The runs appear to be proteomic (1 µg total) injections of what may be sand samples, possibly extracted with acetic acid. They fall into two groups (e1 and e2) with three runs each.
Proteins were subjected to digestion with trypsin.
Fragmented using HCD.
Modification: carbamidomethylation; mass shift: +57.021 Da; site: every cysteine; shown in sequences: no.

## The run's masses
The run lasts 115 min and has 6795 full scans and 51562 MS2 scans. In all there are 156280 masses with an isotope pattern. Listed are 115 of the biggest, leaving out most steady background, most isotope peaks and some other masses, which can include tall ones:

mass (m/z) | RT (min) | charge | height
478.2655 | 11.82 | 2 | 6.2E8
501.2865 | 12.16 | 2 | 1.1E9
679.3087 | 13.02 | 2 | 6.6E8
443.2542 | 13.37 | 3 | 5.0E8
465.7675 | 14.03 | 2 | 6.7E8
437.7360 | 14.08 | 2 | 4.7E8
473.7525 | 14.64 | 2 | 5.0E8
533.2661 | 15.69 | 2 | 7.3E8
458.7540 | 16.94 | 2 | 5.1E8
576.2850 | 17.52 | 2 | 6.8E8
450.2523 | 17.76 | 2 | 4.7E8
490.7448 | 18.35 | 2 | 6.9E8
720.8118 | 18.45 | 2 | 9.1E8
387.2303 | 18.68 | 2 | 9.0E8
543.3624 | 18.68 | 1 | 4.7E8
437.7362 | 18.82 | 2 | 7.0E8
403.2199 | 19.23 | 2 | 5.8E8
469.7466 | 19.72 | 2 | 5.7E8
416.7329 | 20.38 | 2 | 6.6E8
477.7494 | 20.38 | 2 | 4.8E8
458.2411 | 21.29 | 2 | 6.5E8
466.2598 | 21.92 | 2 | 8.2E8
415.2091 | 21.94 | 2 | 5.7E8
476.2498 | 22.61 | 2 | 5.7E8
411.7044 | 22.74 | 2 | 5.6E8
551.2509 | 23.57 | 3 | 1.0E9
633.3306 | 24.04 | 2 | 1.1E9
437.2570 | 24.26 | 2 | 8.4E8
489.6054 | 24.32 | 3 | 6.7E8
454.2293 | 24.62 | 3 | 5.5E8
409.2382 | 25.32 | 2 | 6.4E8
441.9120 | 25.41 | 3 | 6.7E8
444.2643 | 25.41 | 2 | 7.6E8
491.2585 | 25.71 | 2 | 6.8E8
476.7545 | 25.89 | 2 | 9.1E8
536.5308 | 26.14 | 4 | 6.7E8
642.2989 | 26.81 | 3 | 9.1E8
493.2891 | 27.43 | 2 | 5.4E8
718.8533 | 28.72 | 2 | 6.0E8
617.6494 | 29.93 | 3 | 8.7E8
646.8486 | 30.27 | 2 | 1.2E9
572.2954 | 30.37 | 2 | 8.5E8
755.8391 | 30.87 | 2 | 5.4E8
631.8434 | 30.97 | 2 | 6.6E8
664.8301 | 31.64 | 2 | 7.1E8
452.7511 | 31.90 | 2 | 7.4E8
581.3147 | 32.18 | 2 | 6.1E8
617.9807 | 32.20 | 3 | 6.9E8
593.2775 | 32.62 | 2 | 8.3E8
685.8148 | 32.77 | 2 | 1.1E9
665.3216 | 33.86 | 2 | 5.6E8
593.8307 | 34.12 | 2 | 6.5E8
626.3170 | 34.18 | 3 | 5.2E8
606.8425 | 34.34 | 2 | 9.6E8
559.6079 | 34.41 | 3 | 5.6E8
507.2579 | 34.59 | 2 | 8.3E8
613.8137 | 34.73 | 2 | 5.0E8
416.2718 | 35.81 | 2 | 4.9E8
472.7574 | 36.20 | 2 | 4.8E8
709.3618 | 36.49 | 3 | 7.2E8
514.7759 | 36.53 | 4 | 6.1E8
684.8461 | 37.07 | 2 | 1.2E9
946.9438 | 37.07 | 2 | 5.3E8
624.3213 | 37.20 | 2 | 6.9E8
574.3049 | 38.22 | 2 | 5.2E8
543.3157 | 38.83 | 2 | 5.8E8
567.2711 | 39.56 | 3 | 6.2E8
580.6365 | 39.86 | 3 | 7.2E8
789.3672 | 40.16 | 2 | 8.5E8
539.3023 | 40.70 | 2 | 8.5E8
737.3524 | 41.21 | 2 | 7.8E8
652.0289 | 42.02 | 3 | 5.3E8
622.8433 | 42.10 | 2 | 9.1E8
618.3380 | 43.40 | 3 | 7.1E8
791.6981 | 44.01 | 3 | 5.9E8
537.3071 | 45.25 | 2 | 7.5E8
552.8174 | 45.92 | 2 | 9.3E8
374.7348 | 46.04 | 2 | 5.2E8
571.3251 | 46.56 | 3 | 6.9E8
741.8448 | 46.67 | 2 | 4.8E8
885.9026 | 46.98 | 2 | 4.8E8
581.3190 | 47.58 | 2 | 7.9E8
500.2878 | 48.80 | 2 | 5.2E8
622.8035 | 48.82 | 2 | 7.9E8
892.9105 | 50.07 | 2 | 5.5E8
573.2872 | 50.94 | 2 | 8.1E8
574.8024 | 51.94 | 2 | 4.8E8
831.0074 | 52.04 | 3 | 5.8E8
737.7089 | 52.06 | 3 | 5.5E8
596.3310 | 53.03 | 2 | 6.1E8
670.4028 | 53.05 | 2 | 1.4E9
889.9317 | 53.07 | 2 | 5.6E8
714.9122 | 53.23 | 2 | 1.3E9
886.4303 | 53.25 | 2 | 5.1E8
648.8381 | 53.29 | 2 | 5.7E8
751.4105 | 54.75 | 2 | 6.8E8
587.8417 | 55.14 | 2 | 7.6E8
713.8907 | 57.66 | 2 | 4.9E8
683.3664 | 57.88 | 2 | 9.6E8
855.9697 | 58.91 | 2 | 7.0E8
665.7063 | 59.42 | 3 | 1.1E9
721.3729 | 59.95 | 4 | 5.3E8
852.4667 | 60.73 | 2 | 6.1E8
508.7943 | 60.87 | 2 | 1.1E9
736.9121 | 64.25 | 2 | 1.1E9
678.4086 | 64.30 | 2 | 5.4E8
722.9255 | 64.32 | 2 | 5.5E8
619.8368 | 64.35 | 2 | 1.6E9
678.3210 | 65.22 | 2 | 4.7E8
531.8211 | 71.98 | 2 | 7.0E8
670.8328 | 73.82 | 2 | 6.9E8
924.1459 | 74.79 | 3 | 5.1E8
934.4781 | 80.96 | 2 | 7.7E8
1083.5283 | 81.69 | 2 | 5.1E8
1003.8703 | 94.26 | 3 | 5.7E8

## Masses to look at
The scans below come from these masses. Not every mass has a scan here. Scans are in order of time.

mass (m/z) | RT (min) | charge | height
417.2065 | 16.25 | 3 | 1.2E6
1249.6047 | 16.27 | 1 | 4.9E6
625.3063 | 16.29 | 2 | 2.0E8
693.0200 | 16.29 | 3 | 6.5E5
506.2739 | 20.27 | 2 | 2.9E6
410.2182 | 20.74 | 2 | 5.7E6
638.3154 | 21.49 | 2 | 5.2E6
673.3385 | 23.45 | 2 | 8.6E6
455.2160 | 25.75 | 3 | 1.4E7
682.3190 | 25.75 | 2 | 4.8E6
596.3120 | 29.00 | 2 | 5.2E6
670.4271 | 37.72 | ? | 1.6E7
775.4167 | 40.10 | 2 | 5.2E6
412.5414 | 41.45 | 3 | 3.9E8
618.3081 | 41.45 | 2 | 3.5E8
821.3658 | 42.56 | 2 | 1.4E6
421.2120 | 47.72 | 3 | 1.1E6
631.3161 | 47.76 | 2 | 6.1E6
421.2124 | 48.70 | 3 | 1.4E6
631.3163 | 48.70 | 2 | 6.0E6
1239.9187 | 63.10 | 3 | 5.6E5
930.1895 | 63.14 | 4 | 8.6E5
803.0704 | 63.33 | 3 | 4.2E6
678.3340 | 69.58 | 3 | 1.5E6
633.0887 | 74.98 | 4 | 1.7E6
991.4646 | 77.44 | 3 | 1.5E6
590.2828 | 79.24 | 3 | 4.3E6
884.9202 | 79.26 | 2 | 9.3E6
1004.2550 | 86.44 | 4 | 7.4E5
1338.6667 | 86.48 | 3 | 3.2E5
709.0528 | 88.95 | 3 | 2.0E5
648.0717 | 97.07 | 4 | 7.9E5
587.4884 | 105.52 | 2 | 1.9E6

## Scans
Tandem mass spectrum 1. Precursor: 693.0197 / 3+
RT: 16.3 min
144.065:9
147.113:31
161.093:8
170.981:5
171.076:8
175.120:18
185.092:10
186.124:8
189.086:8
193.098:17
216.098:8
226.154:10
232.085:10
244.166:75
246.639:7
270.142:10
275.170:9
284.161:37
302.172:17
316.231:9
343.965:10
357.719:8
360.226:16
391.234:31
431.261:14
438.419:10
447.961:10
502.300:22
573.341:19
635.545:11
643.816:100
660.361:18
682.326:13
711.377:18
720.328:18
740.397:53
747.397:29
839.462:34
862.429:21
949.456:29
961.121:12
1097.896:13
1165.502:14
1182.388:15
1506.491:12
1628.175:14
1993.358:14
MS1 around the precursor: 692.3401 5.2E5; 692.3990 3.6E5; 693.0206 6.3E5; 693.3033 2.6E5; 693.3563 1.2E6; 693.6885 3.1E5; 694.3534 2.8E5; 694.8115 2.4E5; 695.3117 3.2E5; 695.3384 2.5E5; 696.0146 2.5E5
Annotated peaks:
147.113	y1 +K
360.226	y4 +AAA
431.261	y5 +A
502.300	y6 +A
573.341	y7 +A
660.361	y8 +S
747.397	y9 +S
862.429	y10 +D
949.456	y11 +S
226.154	b2 +KP
740.397	b7
839.462	b8 +V
Best match: KPPTTTNVTSTSDSSAAAAAAK
Reliability: 0.99

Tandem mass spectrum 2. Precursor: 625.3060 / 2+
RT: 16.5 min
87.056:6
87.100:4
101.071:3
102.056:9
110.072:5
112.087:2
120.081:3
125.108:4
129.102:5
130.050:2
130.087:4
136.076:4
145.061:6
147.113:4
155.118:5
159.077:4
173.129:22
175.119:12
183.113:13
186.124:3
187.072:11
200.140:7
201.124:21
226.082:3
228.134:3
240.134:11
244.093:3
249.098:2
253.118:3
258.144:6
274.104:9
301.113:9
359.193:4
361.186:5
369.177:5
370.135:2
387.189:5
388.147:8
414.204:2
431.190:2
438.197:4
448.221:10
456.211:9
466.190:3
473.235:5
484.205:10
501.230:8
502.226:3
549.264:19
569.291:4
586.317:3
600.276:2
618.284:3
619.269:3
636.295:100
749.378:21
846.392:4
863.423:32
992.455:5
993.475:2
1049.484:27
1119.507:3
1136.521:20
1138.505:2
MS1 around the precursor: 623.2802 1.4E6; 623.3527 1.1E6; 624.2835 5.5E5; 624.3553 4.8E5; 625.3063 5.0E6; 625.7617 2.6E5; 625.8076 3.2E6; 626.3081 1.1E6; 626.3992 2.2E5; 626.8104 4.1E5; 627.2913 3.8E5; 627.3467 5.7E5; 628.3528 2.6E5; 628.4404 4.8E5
Annotated peaks:
175.119	y1 +R
361.186	y3 +GE
448.221	y4 +S
549.264	y5 +T
636.295	y6 +S
749.378	y7 +I
863.423	y8 +N
992.455	y9 +E
1049.484	y10 +G
1136.521	y11 +S
201.124	b2 +LS
258.144	b3 +G
387.189	b4 +E
501.230	b5 +N
431.190	y4-NH3
618.284	y6-H2O
619.269	y6-NH3
846.392	y8-NH3
1119.507	y11-NH3
183.113	b2-H2O
240.134	b3-H2O
369.177	b4-H2O
484.205	b5-NH3
173.129	a2
359.193	a4
473.235	a5
145.061	SG internal
159.077	GE-CO internal
187.072	GE internal
200.140	NI-CO internal
226.082	EN-H2O internal
228.134	NI internal
244.093	EN internal
274.104	SGE internal
301.113	GEN internal
388.147	SGEN internal
87.056	N immonium
102.056	E immonium
112.087	R-NH3 immonium
Best match: LSGENISTSGER
Reliability: 0.99

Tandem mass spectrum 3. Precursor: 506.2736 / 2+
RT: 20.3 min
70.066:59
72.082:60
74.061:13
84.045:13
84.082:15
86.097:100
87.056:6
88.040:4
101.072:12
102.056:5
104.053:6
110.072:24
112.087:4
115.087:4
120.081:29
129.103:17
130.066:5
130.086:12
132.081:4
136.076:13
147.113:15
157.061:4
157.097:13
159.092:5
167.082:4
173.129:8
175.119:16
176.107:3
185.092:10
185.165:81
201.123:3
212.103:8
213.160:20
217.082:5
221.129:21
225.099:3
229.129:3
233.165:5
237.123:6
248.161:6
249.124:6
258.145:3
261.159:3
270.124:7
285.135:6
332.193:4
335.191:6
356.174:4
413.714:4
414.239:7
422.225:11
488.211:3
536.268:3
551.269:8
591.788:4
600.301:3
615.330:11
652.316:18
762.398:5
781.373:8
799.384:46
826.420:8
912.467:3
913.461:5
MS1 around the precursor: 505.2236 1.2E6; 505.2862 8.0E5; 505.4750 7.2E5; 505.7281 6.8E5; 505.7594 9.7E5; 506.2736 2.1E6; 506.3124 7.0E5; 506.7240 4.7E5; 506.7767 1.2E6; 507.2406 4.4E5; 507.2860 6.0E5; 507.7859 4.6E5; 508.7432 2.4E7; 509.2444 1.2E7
Annotated peaks:
147.113	y1 +K
248.161	y2 +T
335.191	y3 +S
422.225	y4 +S
551.269	y5 +E
652.316	y6 +T
799.384	y7 +F
912.467	y8 +I
213.160	b2 +VI
129.103	y1-H2O
130.086	y1-NH3
781.373	y7-H2O
185.165	a2
217.082	ES internal
221.129	FT-CO internal
233.165	IF-CO internal
249.124	FT internal
261.159	IF internal
72.082	V immonium
74.061	T immonium
84.045	E-H2O immonium
84.082	K-NH3 immonium
86.097	L/I immonium
102.056	E immonium
120.081	F immonium
Best match: VIFTESSTK
Reliability: 0.99

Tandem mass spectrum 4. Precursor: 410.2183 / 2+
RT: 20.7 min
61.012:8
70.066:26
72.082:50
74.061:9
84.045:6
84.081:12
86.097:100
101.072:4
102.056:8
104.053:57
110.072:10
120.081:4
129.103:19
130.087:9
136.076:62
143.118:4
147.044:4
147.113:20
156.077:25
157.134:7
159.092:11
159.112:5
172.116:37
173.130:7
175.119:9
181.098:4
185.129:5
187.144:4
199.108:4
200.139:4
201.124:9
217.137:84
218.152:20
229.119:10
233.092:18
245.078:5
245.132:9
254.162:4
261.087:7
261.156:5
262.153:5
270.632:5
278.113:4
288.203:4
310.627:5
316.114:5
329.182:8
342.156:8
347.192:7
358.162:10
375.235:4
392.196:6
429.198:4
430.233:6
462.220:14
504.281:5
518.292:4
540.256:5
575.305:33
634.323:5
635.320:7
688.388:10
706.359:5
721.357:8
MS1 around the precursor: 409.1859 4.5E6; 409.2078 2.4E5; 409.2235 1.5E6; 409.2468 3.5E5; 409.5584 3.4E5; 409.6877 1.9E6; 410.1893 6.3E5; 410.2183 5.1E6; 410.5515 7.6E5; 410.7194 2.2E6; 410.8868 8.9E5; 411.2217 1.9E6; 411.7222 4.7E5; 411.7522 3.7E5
Annotated peaks:
147.113	y1 +K
218.152	y2 +A
347.192	y3 +E
462.220	y4 +D
575.305	y5 +I
688.388	y6 +I
245.132	b2 +MI
129.103	y1-H2O
130.087	y1-NH3
200.139	y2-H2O
201.124	y2-NH3
329.182	y3-H2O
217.137	a2
229.119	ID internal
245.078	DE internal
316.114	DEA internal
358.162	IDE internal
429.198	IDEA internal
84.045	E-H2O immonium
84.081	K-NH3 immonium
86.097	L/I immonium
102.056	E immonium
104.053	M immonium
Best match: MIIDEAK
Reliability: 0.99

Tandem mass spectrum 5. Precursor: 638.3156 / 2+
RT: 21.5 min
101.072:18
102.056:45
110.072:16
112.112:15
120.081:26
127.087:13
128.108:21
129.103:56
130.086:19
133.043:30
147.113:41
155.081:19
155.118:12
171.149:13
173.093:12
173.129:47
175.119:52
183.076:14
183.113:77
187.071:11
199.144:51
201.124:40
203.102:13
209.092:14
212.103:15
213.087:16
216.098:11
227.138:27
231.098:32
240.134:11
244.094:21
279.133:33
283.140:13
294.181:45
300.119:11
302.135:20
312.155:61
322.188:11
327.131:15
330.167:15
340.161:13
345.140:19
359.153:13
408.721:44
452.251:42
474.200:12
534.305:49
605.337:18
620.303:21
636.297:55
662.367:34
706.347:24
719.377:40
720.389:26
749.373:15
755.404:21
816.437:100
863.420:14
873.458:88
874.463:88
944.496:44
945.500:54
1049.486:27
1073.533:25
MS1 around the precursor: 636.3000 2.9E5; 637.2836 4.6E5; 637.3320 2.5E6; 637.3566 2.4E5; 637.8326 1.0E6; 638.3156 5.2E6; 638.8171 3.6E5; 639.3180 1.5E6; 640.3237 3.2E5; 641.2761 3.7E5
Annotated peaks:
175.119	y1 +R
636.297	y6
749.373	y7 +I
863.420	y8 +N
1049.486	y10 +GE
227.138	b2 +[+26.0157]-LS
112.112	a1
199.144	a2
102.056	E immonium
Best match: [+26.0157]-LSGENISTSGER
Reliability: 0.35
Next best: other, 0.65

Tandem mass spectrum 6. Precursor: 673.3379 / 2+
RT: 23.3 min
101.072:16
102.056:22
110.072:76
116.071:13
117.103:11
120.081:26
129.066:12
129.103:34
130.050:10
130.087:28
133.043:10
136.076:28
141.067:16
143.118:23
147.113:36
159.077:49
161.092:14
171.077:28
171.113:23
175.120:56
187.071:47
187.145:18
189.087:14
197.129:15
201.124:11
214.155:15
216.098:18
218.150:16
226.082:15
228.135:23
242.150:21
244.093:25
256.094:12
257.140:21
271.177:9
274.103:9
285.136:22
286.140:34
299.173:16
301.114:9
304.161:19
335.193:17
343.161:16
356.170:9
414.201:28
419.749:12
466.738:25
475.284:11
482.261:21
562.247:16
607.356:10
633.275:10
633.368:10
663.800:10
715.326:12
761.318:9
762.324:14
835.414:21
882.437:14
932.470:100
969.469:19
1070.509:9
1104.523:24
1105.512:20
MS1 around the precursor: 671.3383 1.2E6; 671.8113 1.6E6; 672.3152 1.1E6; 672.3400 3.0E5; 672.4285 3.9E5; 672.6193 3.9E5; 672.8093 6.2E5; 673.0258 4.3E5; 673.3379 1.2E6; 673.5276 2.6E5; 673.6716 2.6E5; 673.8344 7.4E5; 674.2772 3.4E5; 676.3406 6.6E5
Annotated peaks:
147.113	y1 +K
218.150	y2 +A
475.284	y5 +SAV
633.368	y7 +SA
835.414	y9 +SD
932.470	y10 +P
466.738	y10 2+
1104.523	y12 +GD
129.066	b2 +AG
242.150	b3 +L
299.173	b4 +G
414.201	b5 +D
129.103	y1-H2O
130.087	y1-NH3
201.124	y2-NH3
101.072	a2
214.155	a3
271.177	a4
228.135	GLG internal
256.094	DSA-H2O internal
274.103	DSA internal
286.140	LGD internal
343.161	GLGD internal
Best match: AGLGDPSDSASAVAK
Reliability: 0.99

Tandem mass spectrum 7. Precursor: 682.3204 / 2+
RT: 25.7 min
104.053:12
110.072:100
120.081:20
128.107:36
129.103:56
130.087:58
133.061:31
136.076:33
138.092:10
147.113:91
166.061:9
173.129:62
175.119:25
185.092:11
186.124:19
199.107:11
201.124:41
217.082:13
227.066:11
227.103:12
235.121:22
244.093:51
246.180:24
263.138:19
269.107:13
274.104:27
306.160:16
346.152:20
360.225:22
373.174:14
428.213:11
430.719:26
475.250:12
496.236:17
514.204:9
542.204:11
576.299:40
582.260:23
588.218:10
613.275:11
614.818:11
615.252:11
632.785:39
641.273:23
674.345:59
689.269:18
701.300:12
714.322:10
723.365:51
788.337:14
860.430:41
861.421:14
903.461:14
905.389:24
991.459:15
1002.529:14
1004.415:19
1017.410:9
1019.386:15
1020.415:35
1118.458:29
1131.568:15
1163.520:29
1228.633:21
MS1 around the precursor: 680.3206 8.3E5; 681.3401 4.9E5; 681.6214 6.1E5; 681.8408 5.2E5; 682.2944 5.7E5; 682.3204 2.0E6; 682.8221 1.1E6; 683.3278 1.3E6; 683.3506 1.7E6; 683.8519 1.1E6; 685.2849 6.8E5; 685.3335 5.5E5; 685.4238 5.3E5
Annotated peaks:
147.113	y1 +K
246.180	y2 +V
360.225	y3 +N
475.250	y4 +D
576.299	y5 +T
723.365	y6 +F
860.430	y7 +H
430.719	y7 2+
991.459	y8 +M
496.236	y8 2+
1163.520	y10 +GD
582.260	y10 2+
632.785	y11 2+ +T
201.124	b2 +VT
373.174	b4 +GD
641.273	b6 +MH
788.337	b7 +F
1004.415	b9 +TD
1118.458	b10 +N
129.103	y1-H2O
130.087	y1-NH3
173.129	a2
613.275	a6
217.082	TD internal
269.107	MH internal
274.104	TGD internal
104.053	M immonium
110.072	H immonium
120.081	F immonium
Best match: VTGDMHFTDNVK
Reliability: 0.99

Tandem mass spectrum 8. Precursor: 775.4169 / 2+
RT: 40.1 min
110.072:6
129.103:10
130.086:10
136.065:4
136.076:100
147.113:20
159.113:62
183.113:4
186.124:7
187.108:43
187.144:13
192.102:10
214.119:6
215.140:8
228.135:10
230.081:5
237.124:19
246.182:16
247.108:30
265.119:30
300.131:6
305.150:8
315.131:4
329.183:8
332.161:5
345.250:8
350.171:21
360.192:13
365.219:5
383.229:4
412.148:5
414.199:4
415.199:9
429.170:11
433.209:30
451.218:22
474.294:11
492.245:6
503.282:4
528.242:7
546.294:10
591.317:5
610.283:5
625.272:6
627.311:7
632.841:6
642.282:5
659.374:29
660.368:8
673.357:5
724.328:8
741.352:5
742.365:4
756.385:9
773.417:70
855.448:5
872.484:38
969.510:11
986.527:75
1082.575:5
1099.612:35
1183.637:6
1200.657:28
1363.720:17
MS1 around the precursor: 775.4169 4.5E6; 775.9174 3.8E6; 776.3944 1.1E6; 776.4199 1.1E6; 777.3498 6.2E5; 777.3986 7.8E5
Annotated peaks:
147.113	y1 +K
246.182	y2 +V
345.250	y3 +V
474.294	y4 +E
659.374	y6 +GQ
773.417	y7 +N
872.484	y8 +V
986.527	y9 +N
1099.612	y10 +L
1200.657	y11 +T
1363.720	y12 +Y
187.108	b2 +SV
350.171	b3 +Y
451.218	b4 +T
129.103	y1-H2O
130.086	y1-NH3
756.385	y7-NH3
969.510	y9-NH3
1183.637	y11-NH3
673.357	y12-H2O 2+
332.161	b3-H2O
433.209	b4-H2O
546.294	b5-H2O
159.113	a2
186.124	NV-CO internal
187.144	TL-CO internal
214.119	NV internal
215.140	TL internal
228.135	LN internal
237.124	YT-CO internal
247.108	YT-H2O internal
265.119	YT internal
300.131	NGQ internal
315.131	GQE internal
329.183	TLN internal
414.199	GQEV internal
492.245	YTLN internal
136.076	Y immonium
Best match: SVYTLNVNGQEVVK
Reliability: 0.99

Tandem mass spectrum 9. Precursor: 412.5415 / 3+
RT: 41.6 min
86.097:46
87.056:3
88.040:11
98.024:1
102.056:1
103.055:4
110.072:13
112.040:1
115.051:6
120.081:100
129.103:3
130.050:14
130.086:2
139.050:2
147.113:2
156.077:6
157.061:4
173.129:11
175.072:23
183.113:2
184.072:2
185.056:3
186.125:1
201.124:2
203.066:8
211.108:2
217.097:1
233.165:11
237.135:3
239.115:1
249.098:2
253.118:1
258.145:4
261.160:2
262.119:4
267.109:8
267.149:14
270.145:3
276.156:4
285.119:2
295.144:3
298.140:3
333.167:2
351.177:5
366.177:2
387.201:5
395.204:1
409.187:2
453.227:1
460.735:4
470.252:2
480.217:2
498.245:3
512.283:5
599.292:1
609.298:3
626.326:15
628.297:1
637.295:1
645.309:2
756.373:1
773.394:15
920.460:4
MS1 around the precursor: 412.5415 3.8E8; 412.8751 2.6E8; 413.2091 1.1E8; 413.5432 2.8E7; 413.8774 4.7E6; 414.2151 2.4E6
Annotated peaks:
147.113	y1 +K
276.156	y2 +E
512.283	y4 +VH
626.326	y5 +N
773.394	y6 +F
387.201	y6 2+
920.460	y7 +F
460.735	y7 2+
203.066	b2 +DS
129.103	y1-H2O
130.086	y1-NH3
258.145	y2-H2O
395.204	y3-H2O
609.298	y5-NH3
756.373	y6-NH3
185.056	b2-H2O
298.140	b3-H2O
88.040	a1
175.072	a2
173.129	SL-CO internal
183.113	SL-H2O internal
201.124	SL internal
233.165	LF-CO internal
237.135	VH internal
239.115	HE-CO internal
249.098	HE-H2O internal
261.160	LF internal
262.119	FN internal
267.109	HE internal
267.149	FF-CO internal
295.144	FF internal
351.177	NVH internal
366.177	VHE internal
409.187	FFN internal
498.245	FNVH internal
86.097	L/I immonium
87.056	N immonium
102.056	E immonium
110.072	H immonium
120.081	F immonium
Best match: DSLFFNVHEK
Reliability: 0.99

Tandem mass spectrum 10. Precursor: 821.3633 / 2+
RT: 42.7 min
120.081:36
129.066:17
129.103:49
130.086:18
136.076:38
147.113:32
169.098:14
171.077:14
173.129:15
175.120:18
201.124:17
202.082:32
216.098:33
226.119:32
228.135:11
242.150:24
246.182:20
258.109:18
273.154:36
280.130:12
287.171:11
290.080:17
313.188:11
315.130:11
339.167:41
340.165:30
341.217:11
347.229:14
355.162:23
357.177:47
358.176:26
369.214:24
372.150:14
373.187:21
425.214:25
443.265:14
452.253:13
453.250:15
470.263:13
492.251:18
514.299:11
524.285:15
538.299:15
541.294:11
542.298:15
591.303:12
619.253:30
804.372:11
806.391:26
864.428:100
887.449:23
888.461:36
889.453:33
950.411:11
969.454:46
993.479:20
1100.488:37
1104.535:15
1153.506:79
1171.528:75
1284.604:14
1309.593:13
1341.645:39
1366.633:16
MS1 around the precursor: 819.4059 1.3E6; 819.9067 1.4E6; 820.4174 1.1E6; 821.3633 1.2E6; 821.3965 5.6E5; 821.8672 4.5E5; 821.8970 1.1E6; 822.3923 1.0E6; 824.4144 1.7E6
Annotated peaks:
147.113	y1 +K
246.182	y2 +V
492.251	y4 +MD
864.428	y7 +PFQ
993.479	y8 +E
1153.506	y9 +C
1309.593	y11 +GV
1366.633	y12 +G
129.103	y1-H2O
130.086	y1-NH3
258.109	b3-H2O
315.130	b4-H2O
372.150	b5-H2O
216.098	TGG internal
373.187	PFQ internal
619.253	PFQMD internal
120.081	F immonium
Best match: SSTGGVCEPFQMDVK
Reliability: 0.90

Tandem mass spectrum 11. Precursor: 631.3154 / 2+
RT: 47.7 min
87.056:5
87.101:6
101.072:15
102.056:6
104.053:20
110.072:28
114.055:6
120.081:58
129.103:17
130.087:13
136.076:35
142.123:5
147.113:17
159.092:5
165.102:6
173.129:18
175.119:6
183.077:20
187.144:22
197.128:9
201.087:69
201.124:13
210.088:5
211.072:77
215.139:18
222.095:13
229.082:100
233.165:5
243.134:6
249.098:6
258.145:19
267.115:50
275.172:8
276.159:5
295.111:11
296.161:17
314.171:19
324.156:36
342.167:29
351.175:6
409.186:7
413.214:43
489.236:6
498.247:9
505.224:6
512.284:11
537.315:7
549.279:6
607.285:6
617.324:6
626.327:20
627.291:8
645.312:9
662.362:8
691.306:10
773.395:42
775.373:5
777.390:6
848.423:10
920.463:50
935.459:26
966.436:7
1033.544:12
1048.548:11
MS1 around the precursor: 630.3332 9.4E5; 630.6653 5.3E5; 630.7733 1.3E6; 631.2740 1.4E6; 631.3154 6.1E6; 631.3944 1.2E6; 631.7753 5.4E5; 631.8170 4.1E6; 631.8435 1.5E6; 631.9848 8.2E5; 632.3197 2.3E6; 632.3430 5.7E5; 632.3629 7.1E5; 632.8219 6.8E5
Compared with scan 9, the neutral mass is about 26.01 Da heavier. The peaks in common include that scan's y1, y2, y4, y5, y6 and y7. Shifted by that mass: that scan's b2 to 229.082.
Annotated peaks:
147.113	y1 +K
276.159	y2 +E
413.214	y3 +H
512.284	y4 +V
626.327	y5 +N
773.395	y6 +F
920.463	y7 +F
1033.544	y8 +L
229.082	b2 +[+26.0157]-DS
342.167	b3 +L
489.236	b4 +F
129.103	y1-H2O
130.087	y1-NH3
258.145	y2-H2O
211.072	b2-H2O
324.156	b3-H2O
114.055	a1
201.087	a2
314.171	a3
173.129	SL-CO internal
201.124	SL internal
409.186	FFN internal
498.247	FNVH internal
87.056	N immonium
102.056	E immonium
110.072	H immonium
120.081	F immonium
Best match: [+26.0157]-DSLFFNVHEK
Reliability: 0.85
Next best: other, 0.15

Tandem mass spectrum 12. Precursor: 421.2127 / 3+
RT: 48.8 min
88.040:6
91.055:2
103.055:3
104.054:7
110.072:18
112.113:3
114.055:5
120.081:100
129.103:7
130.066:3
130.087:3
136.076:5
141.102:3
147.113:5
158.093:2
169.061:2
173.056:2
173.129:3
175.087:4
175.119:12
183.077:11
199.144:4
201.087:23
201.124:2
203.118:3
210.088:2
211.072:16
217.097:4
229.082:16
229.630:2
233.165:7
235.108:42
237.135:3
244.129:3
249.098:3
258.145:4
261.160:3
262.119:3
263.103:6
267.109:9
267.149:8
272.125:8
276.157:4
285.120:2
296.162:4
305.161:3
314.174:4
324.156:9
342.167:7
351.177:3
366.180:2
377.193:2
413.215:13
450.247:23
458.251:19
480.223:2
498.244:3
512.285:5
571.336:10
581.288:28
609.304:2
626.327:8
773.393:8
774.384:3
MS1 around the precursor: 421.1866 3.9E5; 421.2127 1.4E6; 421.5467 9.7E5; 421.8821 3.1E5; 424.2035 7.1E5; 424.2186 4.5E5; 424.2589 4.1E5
Same neutral mass as scan 11, in a different charge state. Shared peaks include that scan's b2, b3, y1, y2, y3, y4, y5 and y6.
Annotated peaks:
147.113	y1 +K
276.157	y2 +E
413.215	y3 +H
512.285	y4 +V
626.327	y5 +N
773.393	y6 +F
229.082	b2 +[+26.0157]-DS
342.167	b3 +L
129.103	y1-H2O
130.087	y1-NH3
258.145	y2-H2O
609.304	y5-NH3
211.072	b2-H2O
324.156	b3-H2O
114.055	a1
201.087	a2
314.174	a3
173.129	SL-CO internal
201.124	SL internal
233.165	LF-CO internal
237.135	VH internal
249.098	HE-H2O internal
261.160	LF internal
262.119	FN internal
267.109	HE internal
351.177	NVH internal
366.180	VHE internal
480.223	NVHE internal
498.244	FNVH internal
88.040	D immonium
110.072	H immonium
120.081	F immonium
Best match: [+26.0157]-DSLFFNVHEK
Reliability: 0.85
Next best: other, 0.15

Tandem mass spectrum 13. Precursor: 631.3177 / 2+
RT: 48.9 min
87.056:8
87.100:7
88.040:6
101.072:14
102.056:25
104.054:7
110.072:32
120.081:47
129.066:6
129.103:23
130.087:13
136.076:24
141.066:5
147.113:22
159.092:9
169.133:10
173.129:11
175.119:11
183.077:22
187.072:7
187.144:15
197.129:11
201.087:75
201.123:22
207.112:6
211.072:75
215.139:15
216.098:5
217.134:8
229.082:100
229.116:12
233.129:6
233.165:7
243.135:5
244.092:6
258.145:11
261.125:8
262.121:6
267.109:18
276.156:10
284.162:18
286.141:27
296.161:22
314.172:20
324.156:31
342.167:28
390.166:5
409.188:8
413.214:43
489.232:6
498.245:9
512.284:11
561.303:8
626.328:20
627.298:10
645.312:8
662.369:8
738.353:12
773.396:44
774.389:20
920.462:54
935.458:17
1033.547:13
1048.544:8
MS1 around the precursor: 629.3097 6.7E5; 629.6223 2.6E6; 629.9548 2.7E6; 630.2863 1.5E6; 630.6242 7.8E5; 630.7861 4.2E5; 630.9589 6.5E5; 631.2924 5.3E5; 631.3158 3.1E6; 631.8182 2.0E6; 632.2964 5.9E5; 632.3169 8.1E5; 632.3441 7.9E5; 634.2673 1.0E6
The same neutral mass as scan 12, at another charge and at about the same time. Recurring here: that scan's b2, b3, y1, y2, y3, y4, y5 and y6.
Annotated peaks:
147.113	y1 +K
276.156	y2 +E
413.214	y3 +H
512.284	y4 +V
626.328	y5 +N
773.396	y6 +F
920.462	y7 +F
1033.547	y8 +L
229.082	b2 +[+26.0157]-DS
342.167	b3 +L
489.232	b4 +F
129.103	y1-H2O
130.087	y1-NH3
258.145	y2-H2O
211.072	b2-H2O
324.156	b3-H2O
201.087	a2
314.172	a3
173.129	SL-CO internal
201.123	SL internal
262.121	FN internal
267.109	HE internal
409.188	FFN internal
498.245	FNVH internal
87.056	N immonium
88.040	D immonium
102.056	E immonium
110.072	H immonium
120.081	F immonium
Best match: [+26.0157]-DSLFFNVHEK
Reliability: 0.85
Next best: other, 0.15

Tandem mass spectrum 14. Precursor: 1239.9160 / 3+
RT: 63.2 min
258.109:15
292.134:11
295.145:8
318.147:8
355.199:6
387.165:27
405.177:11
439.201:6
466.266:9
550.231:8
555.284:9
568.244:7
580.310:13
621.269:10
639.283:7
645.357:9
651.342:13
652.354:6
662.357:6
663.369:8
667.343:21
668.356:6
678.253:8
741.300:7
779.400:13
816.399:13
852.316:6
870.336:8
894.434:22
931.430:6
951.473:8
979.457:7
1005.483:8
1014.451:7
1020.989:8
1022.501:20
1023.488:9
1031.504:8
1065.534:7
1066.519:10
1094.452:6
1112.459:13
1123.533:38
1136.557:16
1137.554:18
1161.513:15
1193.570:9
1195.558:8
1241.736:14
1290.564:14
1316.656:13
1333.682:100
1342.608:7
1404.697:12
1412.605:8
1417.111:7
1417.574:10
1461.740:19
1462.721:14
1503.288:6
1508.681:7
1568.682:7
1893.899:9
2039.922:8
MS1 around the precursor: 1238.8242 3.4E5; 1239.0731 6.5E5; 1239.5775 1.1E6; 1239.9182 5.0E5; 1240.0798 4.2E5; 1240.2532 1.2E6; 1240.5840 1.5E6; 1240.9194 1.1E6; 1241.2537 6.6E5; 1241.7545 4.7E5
Annotated peaks:
466.266	y4
580.310	y5 +N
651.342	y6 +A
779.400	y7 +Q
894.434	y8 +D
1022.501	y9 +Q
1123.533	y10 +T
1333.682	y12 +PL
667.343	y12 2+
1404.697	y13 +A
1461.740	y14 +G
258.109	b2 +EQ
405.177	b3 +F
568.244	b4 +Y
639.283	b5 +A
870.336	b7 +CA
1112.459	b9 +QN
439.201	y8-NH3 2+
1005.483	y9-NH3
1316.656	y12-NH3
1023.488	y20-NH3 2+
1136.557	y22-NH3 2+
387.165	b3-H2O
550.231	b4-H2O
621.269	b5-H2O
1094.452	b9-H2O
318.147	PYG internal
645.357	PYGLLT internal
Best match: EQFYACAQNPYGLLTGTNNNGAPLTQDQANGYVK
Reliability: 0.90

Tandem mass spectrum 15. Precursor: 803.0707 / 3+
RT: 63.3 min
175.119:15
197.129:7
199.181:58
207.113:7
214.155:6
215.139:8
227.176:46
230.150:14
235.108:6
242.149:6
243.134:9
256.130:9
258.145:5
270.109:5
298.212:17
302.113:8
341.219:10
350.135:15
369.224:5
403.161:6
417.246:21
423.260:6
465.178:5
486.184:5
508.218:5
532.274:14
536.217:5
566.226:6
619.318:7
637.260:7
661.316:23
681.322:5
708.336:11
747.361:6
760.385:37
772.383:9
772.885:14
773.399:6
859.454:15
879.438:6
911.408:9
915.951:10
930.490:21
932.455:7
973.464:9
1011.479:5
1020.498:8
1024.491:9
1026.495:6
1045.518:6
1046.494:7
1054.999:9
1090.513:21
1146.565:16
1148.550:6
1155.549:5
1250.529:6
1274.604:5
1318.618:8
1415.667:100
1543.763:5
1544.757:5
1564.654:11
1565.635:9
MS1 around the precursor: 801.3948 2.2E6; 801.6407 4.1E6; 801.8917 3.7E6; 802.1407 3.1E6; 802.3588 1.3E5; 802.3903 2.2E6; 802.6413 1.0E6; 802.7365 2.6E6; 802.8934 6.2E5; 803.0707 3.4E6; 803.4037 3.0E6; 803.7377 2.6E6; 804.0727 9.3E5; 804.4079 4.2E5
Annotated peaks:
175.119	y1 +R
417.246	y3 +IE
532.274	y4 +D
661.316	y5 +E
760.385	y6 +V
859.454	y7 +V
930.490	y8 +A
1045.518	y9 +D
1146.565	y10 +T
1318.618	y12 +GD
1415.667	y13 +P
708.336	y13 2+
1543.763	y14 +K
772.383	y14 2+
915.951	y16 2+ +WT
973.464	y17 2+ +D
1054.999	y18 2+ +Y
1090.513	y19 2+ +A
227.176	b2 +IL
298.212	b3 +A
199.181	a2
207.113	AY-CO internal
215.139	IE-CO internal
230.150	TK internal
235.108	AY internal
243.134	IE internal
270.109	PGD internal
302.113	DW internal
350.135	AYD internal
403.161	DWT internal
465.178	YDW internal
486.184	PGDTD internal
536.217	AYDW internal
566.226	YDWT internal
772.885	y14 2+ isotope
1544.757	y14 isotope
Best match: ILAYDWTKPGDTDAVVEDIER with an M+1 precursor
Reliability: 0.99

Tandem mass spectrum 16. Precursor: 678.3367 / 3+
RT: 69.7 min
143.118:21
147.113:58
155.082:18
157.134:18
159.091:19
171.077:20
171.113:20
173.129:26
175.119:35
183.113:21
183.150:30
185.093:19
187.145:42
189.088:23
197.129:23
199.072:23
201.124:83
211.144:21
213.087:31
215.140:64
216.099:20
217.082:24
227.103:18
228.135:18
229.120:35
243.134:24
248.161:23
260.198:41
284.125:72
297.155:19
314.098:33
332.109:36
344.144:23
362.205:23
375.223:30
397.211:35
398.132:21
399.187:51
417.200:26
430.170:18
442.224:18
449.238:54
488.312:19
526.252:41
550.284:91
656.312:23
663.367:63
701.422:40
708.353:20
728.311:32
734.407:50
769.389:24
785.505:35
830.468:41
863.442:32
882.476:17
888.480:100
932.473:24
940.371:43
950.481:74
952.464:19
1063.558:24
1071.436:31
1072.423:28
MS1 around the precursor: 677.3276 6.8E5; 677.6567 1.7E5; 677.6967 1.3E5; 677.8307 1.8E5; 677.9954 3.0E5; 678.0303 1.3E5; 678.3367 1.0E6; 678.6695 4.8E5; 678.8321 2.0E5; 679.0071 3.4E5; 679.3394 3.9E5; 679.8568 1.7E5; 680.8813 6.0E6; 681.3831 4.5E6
Annotated peaks:
147.113	y1 +K
248.161	y2 +T
362.205	y3 +N
449.238	y4 +S
550.284	y5 +T
663.367	y6 +I
734.407	y7 +A
863.442	y8 +E
950.481	y9 +S
1063.558	y10 +L
217.082	b2 +ES
332.109	b3 +D
728.311	b7
932.473	y9-H2O
199.072	b2-H2O
314.098	b3-H2O
189.088	a2
284.125	PDA internal
397.211	IPDA internal
526.252	PDALE internal
Best match: ESDIPDALELSEAITSNTK
Reliability: 0.99

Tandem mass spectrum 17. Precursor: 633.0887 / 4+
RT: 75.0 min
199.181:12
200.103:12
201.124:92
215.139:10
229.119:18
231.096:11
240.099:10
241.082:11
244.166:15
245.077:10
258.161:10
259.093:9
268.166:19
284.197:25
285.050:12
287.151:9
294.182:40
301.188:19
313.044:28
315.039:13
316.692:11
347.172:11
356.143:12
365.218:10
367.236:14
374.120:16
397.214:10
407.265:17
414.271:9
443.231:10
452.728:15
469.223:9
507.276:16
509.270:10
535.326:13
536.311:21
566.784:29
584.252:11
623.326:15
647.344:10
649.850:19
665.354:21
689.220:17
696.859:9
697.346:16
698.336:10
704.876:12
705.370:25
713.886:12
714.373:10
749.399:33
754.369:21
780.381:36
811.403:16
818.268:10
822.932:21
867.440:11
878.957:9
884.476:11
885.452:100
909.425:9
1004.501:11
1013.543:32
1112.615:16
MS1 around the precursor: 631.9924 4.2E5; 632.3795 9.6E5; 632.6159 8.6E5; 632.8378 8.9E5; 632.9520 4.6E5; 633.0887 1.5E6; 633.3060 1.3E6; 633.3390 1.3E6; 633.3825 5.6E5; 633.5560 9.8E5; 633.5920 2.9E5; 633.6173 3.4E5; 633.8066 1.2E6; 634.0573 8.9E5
Annotated peaks:
244.166	y2 +PK
301.188	y3 +G
414.271	y4 +L
885.452	y8
443.231	y8 2+
1013.543	y9 +K
507.276	y9 2+
1112.615	y10 +V
649.850	y11 2+ +W
713.886	y12 2+ +Q
749.399	y13 2+ +A
822.932	y14 2+ +F
284.197	b3 +LGI
884.476	b8
704.876	y12-H2O 2+
705.370	y12-NH3 2+
867.440	b8-NH3
268.166	LGP internal
347.172	QFA internal
Best match: LGILTEEQFAQWVKPENMLGPK with an M+1 precursor
Reliability: 0.99

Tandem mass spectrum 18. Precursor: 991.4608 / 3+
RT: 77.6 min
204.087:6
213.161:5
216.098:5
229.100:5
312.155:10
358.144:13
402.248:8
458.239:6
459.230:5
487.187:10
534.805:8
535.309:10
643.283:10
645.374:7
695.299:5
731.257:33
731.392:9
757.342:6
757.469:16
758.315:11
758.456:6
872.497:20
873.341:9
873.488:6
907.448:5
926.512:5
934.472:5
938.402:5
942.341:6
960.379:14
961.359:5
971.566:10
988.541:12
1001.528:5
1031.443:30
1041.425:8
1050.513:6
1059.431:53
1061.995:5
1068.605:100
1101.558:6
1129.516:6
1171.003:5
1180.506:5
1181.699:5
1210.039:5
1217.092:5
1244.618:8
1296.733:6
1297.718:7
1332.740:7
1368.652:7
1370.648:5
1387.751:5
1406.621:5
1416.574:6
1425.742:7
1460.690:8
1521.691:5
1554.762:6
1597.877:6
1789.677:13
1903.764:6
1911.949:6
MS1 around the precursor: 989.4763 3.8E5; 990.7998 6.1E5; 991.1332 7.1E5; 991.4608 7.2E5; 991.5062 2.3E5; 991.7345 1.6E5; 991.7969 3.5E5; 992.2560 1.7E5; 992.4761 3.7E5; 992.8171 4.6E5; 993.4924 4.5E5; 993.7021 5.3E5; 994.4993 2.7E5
Annotated peaks:
402.248	y3 +NIR
757.469	y6 +ILE
872.497	y7 +D
971.566	y8 +V
1068.605	y9 +P
534.805	y9 2+
1181.699	y10 +I
1296.733	y11 +D
1425.742	y12 +E
1911.949	y16
643.283	b7
758.315	b8 +D
873.341	b9 +D
960.379	b10 +S
1059.431	b11 +V
1416.574	b14 +PME
1789.677	b17 +EED
942.341	b10-H2O
1041.425	b11-H2O
1031.443	a11
312.155	PVD internal
358.144	PME internal
487.187	PMEE internal
731.257	PMEEED internal
535.309	y9 2+ isotope
Best match: GRGDAADDDSVPMEEEDIPVDILENIR with an M+2 precursor
Reliability: 0.99

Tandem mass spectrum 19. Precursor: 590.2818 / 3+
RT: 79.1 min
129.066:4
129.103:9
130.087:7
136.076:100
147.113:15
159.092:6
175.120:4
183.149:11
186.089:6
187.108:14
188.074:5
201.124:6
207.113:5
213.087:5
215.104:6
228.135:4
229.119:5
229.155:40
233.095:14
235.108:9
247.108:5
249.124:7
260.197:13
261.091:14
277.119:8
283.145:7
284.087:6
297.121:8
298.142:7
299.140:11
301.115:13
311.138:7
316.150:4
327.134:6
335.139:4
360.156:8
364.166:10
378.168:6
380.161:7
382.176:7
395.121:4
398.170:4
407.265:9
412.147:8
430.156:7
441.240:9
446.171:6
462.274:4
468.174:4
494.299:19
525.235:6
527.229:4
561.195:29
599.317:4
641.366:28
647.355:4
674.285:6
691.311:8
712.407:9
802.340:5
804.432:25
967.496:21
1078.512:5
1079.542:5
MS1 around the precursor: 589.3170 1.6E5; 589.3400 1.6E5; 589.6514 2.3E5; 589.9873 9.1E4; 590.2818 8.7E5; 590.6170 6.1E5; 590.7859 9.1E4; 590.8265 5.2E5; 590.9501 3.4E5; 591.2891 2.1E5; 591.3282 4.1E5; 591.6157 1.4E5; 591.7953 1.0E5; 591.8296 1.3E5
Annotated peaks:
147.113	y1 +K
260.197	y2 +L
407.265	y3 +F
494.299	y4 +S
641.366	y5 +F
804.432	y6 +Y
967.496	y7 +Y
261.091	b2 +ME
446.171	b4 +GQ
561.195	b5 +D
674.285	b6 +L
802.340	b7 +Q
129.103	y1-H2O
130.087	y1-NH3
233.095	a2
186.089	GQ internal
201.124	DL-CO internal
207.113	FS-CO internal
229.119	DL internal
235.108	FS internal
283.145	YF-CO internal
299.140	YY-CO internal
301.115	GQD internal
311.138	YF internal
327.134	YY internal
364.166	FSF-H2O internal
380.161	YFS-H2O internal
382.176	FSF internal
398.170	YFS internal
430.156	EGQD internal
136.076	Y immonium
Best match: MEGQDLQYYFSFLK
Reliability: 0.99

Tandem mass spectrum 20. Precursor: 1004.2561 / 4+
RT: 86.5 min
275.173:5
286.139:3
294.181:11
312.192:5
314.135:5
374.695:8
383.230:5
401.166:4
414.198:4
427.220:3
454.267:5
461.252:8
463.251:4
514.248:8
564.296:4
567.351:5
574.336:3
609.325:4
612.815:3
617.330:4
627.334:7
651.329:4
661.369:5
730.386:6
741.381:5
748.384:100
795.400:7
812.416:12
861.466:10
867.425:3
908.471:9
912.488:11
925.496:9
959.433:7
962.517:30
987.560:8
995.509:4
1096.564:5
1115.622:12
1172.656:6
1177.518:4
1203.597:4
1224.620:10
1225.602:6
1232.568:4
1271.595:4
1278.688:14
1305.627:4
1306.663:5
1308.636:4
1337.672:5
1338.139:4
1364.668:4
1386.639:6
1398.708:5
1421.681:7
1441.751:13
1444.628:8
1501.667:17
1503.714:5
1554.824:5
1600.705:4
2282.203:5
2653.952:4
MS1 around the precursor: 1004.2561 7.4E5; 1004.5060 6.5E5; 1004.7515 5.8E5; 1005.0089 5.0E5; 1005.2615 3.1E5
Annotated peaks:
463.251	y4
564.296	y5 +T
651.329	y6 +S
748.384	y7 +P
374.695	y7 2+
861.466	y8 +I
962.517	y9 +T
1172.656	y11 +PI
1308.636	y24 2+
286.139	b3 +SPT
401.166	b4 +D
514.248	b5 +L
627.334	b6 +L
741.381	b7 +N
812.416	b8 +A
925.496	b9 +L
1398.708	b14
1306.663	b25 2+
1421.681	b27 2+ +DD
609.325	b6-H2O
908.471	b9-NH3
995.509	b10-NH3
1224.620	b12-H2O
1225.602	b12-NH3
294.181	PIT-H2O internal
312.192	PIT internal
314.135	PTD internal
414.198	PSTQ internal
427.220	PTDL internal
Best match: SPTDLLNALSETVGPDTTAPHFAYIDDPITIPSTQSTK
Reliability: 0.90

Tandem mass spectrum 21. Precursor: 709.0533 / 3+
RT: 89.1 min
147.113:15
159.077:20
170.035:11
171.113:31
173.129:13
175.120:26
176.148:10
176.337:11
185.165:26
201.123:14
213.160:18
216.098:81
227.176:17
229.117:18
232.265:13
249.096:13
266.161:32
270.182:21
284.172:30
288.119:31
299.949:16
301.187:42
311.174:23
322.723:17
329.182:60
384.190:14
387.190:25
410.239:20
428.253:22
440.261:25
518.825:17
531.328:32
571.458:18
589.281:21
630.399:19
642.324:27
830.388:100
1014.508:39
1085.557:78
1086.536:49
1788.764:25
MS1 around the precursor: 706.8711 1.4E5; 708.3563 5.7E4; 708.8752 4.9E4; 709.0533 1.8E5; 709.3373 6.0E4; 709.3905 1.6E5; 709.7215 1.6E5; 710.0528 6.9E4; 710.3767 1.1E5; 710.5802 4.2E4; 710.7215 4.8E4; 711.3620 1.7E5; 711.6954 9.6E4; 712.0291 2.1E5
Annotated peaks:
147.113	y1 +K
284.172	y2 +H
440.261	y4 +GV
642.324	y6 +SD
387.190	y7 2+ +M
830.388	y8 +G
1014.508	y10 +AL
1085.557	y11 +A
159.077	b2 +SA
216.098	b3 +G
329.182	b4 +L
428.253	b5 +V
266.161	y2-H2O
311.174	b4-H2O
410.239	b5-H2O
301.187	a4
171.113	GL internal
173.129	VT-CO internal
185.165	LV-CO internal
201.123	VT internal
213.160	LV internal
270.182	GLV internal
288.119	TDA internal
Best match: SAGLVLVTDAIAALGMSDGVHK
Reliability: 0.99

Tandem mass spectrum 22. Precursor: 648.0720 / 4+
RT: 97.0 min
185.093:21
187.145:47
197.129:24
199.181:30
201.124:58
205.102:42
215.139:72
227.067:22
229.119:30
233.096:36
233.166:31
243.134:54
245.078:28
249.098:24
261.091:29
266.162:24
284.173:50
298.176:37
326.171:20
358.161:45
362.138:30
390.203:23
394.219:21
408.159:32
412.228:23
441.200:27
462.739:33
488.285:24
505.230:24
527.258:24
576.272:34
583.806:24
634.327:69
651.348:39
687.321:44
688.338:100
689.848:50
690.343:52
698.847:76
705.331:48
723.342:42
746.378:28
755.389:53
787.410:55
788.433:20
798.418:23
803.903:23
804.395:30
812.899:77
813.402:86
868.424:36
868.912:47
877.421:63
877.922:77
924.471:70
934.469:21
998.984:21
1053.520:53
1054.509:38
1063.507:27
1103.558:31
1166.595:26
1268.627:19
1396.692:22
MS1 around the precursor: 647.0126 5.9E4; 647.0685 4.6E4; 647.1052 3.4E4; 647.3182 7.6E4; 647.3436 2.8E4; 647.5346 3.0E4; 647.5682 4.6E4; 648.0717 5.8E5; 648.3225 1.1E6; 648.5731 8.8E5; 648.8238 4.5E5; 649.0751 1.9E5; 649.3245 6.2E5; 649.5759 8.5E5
Annotated peaks:
284.173	y2 +HK
412.228	y3 +Q
688.338	y5 +FE
787.410	y6 +V
924.471	y7 +H
462.739	y7 2+
1053.520	y8 +E
527.258	y8 2+
1166.595	y9 +L
583.806	y9 2+
634.327	y10 2+ +T
1396.692	y11 +E
698.847	y11 2+
755.389	y12 2+ +L
812.899	y13 2+ +D
877.421	y14 2+ +E
215.139	b2 +LT
576.272	b5 +TME
723.342	b6 +F
266.162	y2-H2O
394.219	y3-H2O
689.848	y11-H2O 2+
690.343	y11-NH3 2+
746.378	y12-H2O 2+
803.903	y13-H2O 2+
804.395	y13-NH3 2+
868.424	y14-H2O 2+
868.912	y14-NH3 2+
998.984	y16-NH3 2+
1063.507	y17-NH3 2+
197.129	b2-H2O
298.176	b3-H2O
705.331	b6-H2O
187.145	a2
201.124	DL-CO internal
205.102	TM-CO internal
227.067	ED-H2O internal
229.119	DL internal
233.096	TM internal
243.134	LE internal
245.078	ED internal
261.091	ME internal
358.161	LED internal
362.138	TME internal
390.203	EFL internal
408.159	MEF internal
505.230	FLED internal
813.402	y13 2+ isotope
877.922	y14 2+ isotope
Best match: LTTMEFLEDLETLEHVFEQHK
Reliability: 0.99

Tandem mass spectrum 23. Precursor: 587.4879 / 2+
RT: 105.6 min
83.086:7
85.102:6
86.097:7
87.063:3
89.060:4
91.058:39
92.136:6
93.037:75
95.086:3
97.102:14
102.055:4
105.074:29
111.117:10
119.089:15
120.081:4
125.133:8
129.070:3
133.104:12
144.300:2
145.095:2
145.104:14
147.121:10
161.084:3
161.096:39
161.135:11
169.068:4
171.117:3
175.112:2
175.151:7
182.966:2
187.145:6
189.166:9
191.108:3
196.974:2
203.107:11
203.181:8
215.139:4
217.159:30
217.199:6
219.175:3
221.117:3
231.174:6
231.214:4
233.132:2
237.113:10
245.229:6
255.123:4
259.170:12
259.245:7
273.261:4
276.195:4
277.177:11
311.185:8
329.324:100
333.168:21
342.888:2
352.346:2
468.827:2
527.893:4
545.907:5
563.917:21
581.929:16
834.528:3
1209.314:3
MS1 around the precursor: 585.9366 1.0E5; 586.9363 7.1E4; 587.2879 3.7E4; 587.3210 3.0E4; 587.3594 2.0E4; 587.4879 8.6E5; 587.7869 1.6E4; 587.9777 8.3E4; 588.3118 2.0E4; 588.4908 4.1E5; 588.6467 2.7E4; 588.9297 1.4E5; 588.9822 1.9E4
Annotated peaks: none made
Best match: no peptide assigned

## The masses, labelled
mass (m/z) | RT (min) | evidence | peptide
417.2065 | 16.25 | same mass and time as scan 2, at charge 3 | LSGENISTSGER
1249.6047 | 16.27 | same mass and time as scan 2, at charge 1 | LSGENISTSGER
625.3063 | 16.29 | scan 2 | LSGENISTSGER
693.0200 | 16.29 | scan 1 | KPPTTTNVTSTSDSSAAAAAAK
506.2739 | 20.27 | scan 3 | VIFTESSTK
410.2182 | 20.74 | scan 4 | MIIDEAK
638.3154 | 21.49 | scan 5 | [+26.0157]-LSGENISTSGER (only a guess)
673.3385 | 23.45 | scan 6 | AGLGDPSDSASAVAK
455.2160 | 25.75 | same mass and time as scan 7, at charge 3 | VTGDMHFTDNVK
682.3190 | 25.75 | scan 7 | VTGDMHFTDNVK
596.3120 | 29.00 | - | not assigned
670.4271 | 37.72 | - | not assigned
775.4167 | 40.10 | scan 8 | SVYTLNVNGQEVVK
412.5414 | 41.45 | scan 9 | DSLFFNVHEK
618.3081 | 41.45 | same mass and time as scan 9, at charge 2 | DSLFFNVHEK
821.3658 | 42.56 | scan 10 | SSTGGVCEPFQMDVK
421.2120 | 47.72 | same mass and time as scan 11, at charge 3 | [+26.0157]-DSLFFNVHEK
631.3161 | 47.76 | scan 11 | [+26.0157]-DSLFFNVHEK
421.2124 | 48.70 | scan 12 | [+26.0157]-DSLFFNVHEK
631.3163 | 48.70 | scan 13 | [+26.0157]-DSLFFNVHEK
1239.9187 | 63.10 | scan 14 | EQFYACAQNPYGLLTGTNNNGAPLTQDQANGYVK
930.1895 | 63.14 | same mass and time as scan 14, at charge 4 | EQFYACAQNPYGLLTGTNNNGAPLTQDQANGYVK
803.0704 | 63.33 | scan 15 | ILAYDWTKPGDTDAVVEDIER with an M+1 precursor
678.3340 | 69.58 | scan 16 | ESDIPDALELSEAITSNTK
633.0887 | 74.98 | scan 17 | LGILTEEQFAQWVKPENMLGPK with an M+1 precursor
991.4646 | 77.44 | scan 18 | GRGDAADDDSVPMEEEDIPVDILENIR with an M+2 precursor
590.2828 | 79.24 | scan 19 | MEGQDLQYYFSFLK
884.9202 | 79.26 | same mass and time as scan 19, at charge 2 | MEGQDLQYYFSFLK
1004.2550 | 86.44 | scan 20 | SPTDLLNALSETVGPDTTAPHFAYIDDPITIPSTQSTK
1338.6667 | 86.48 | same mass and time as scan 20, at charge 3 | SPTDLLNALSETVGPDTTAPHFAYIDDPITIPSTQSTK
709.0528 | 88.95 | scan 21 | SAGLVLVTDAIAALGMSDGVHK
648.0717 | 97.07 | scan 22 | LTTMEFLEDLETLEHVFEQHK
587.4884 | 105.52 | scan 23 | not assigned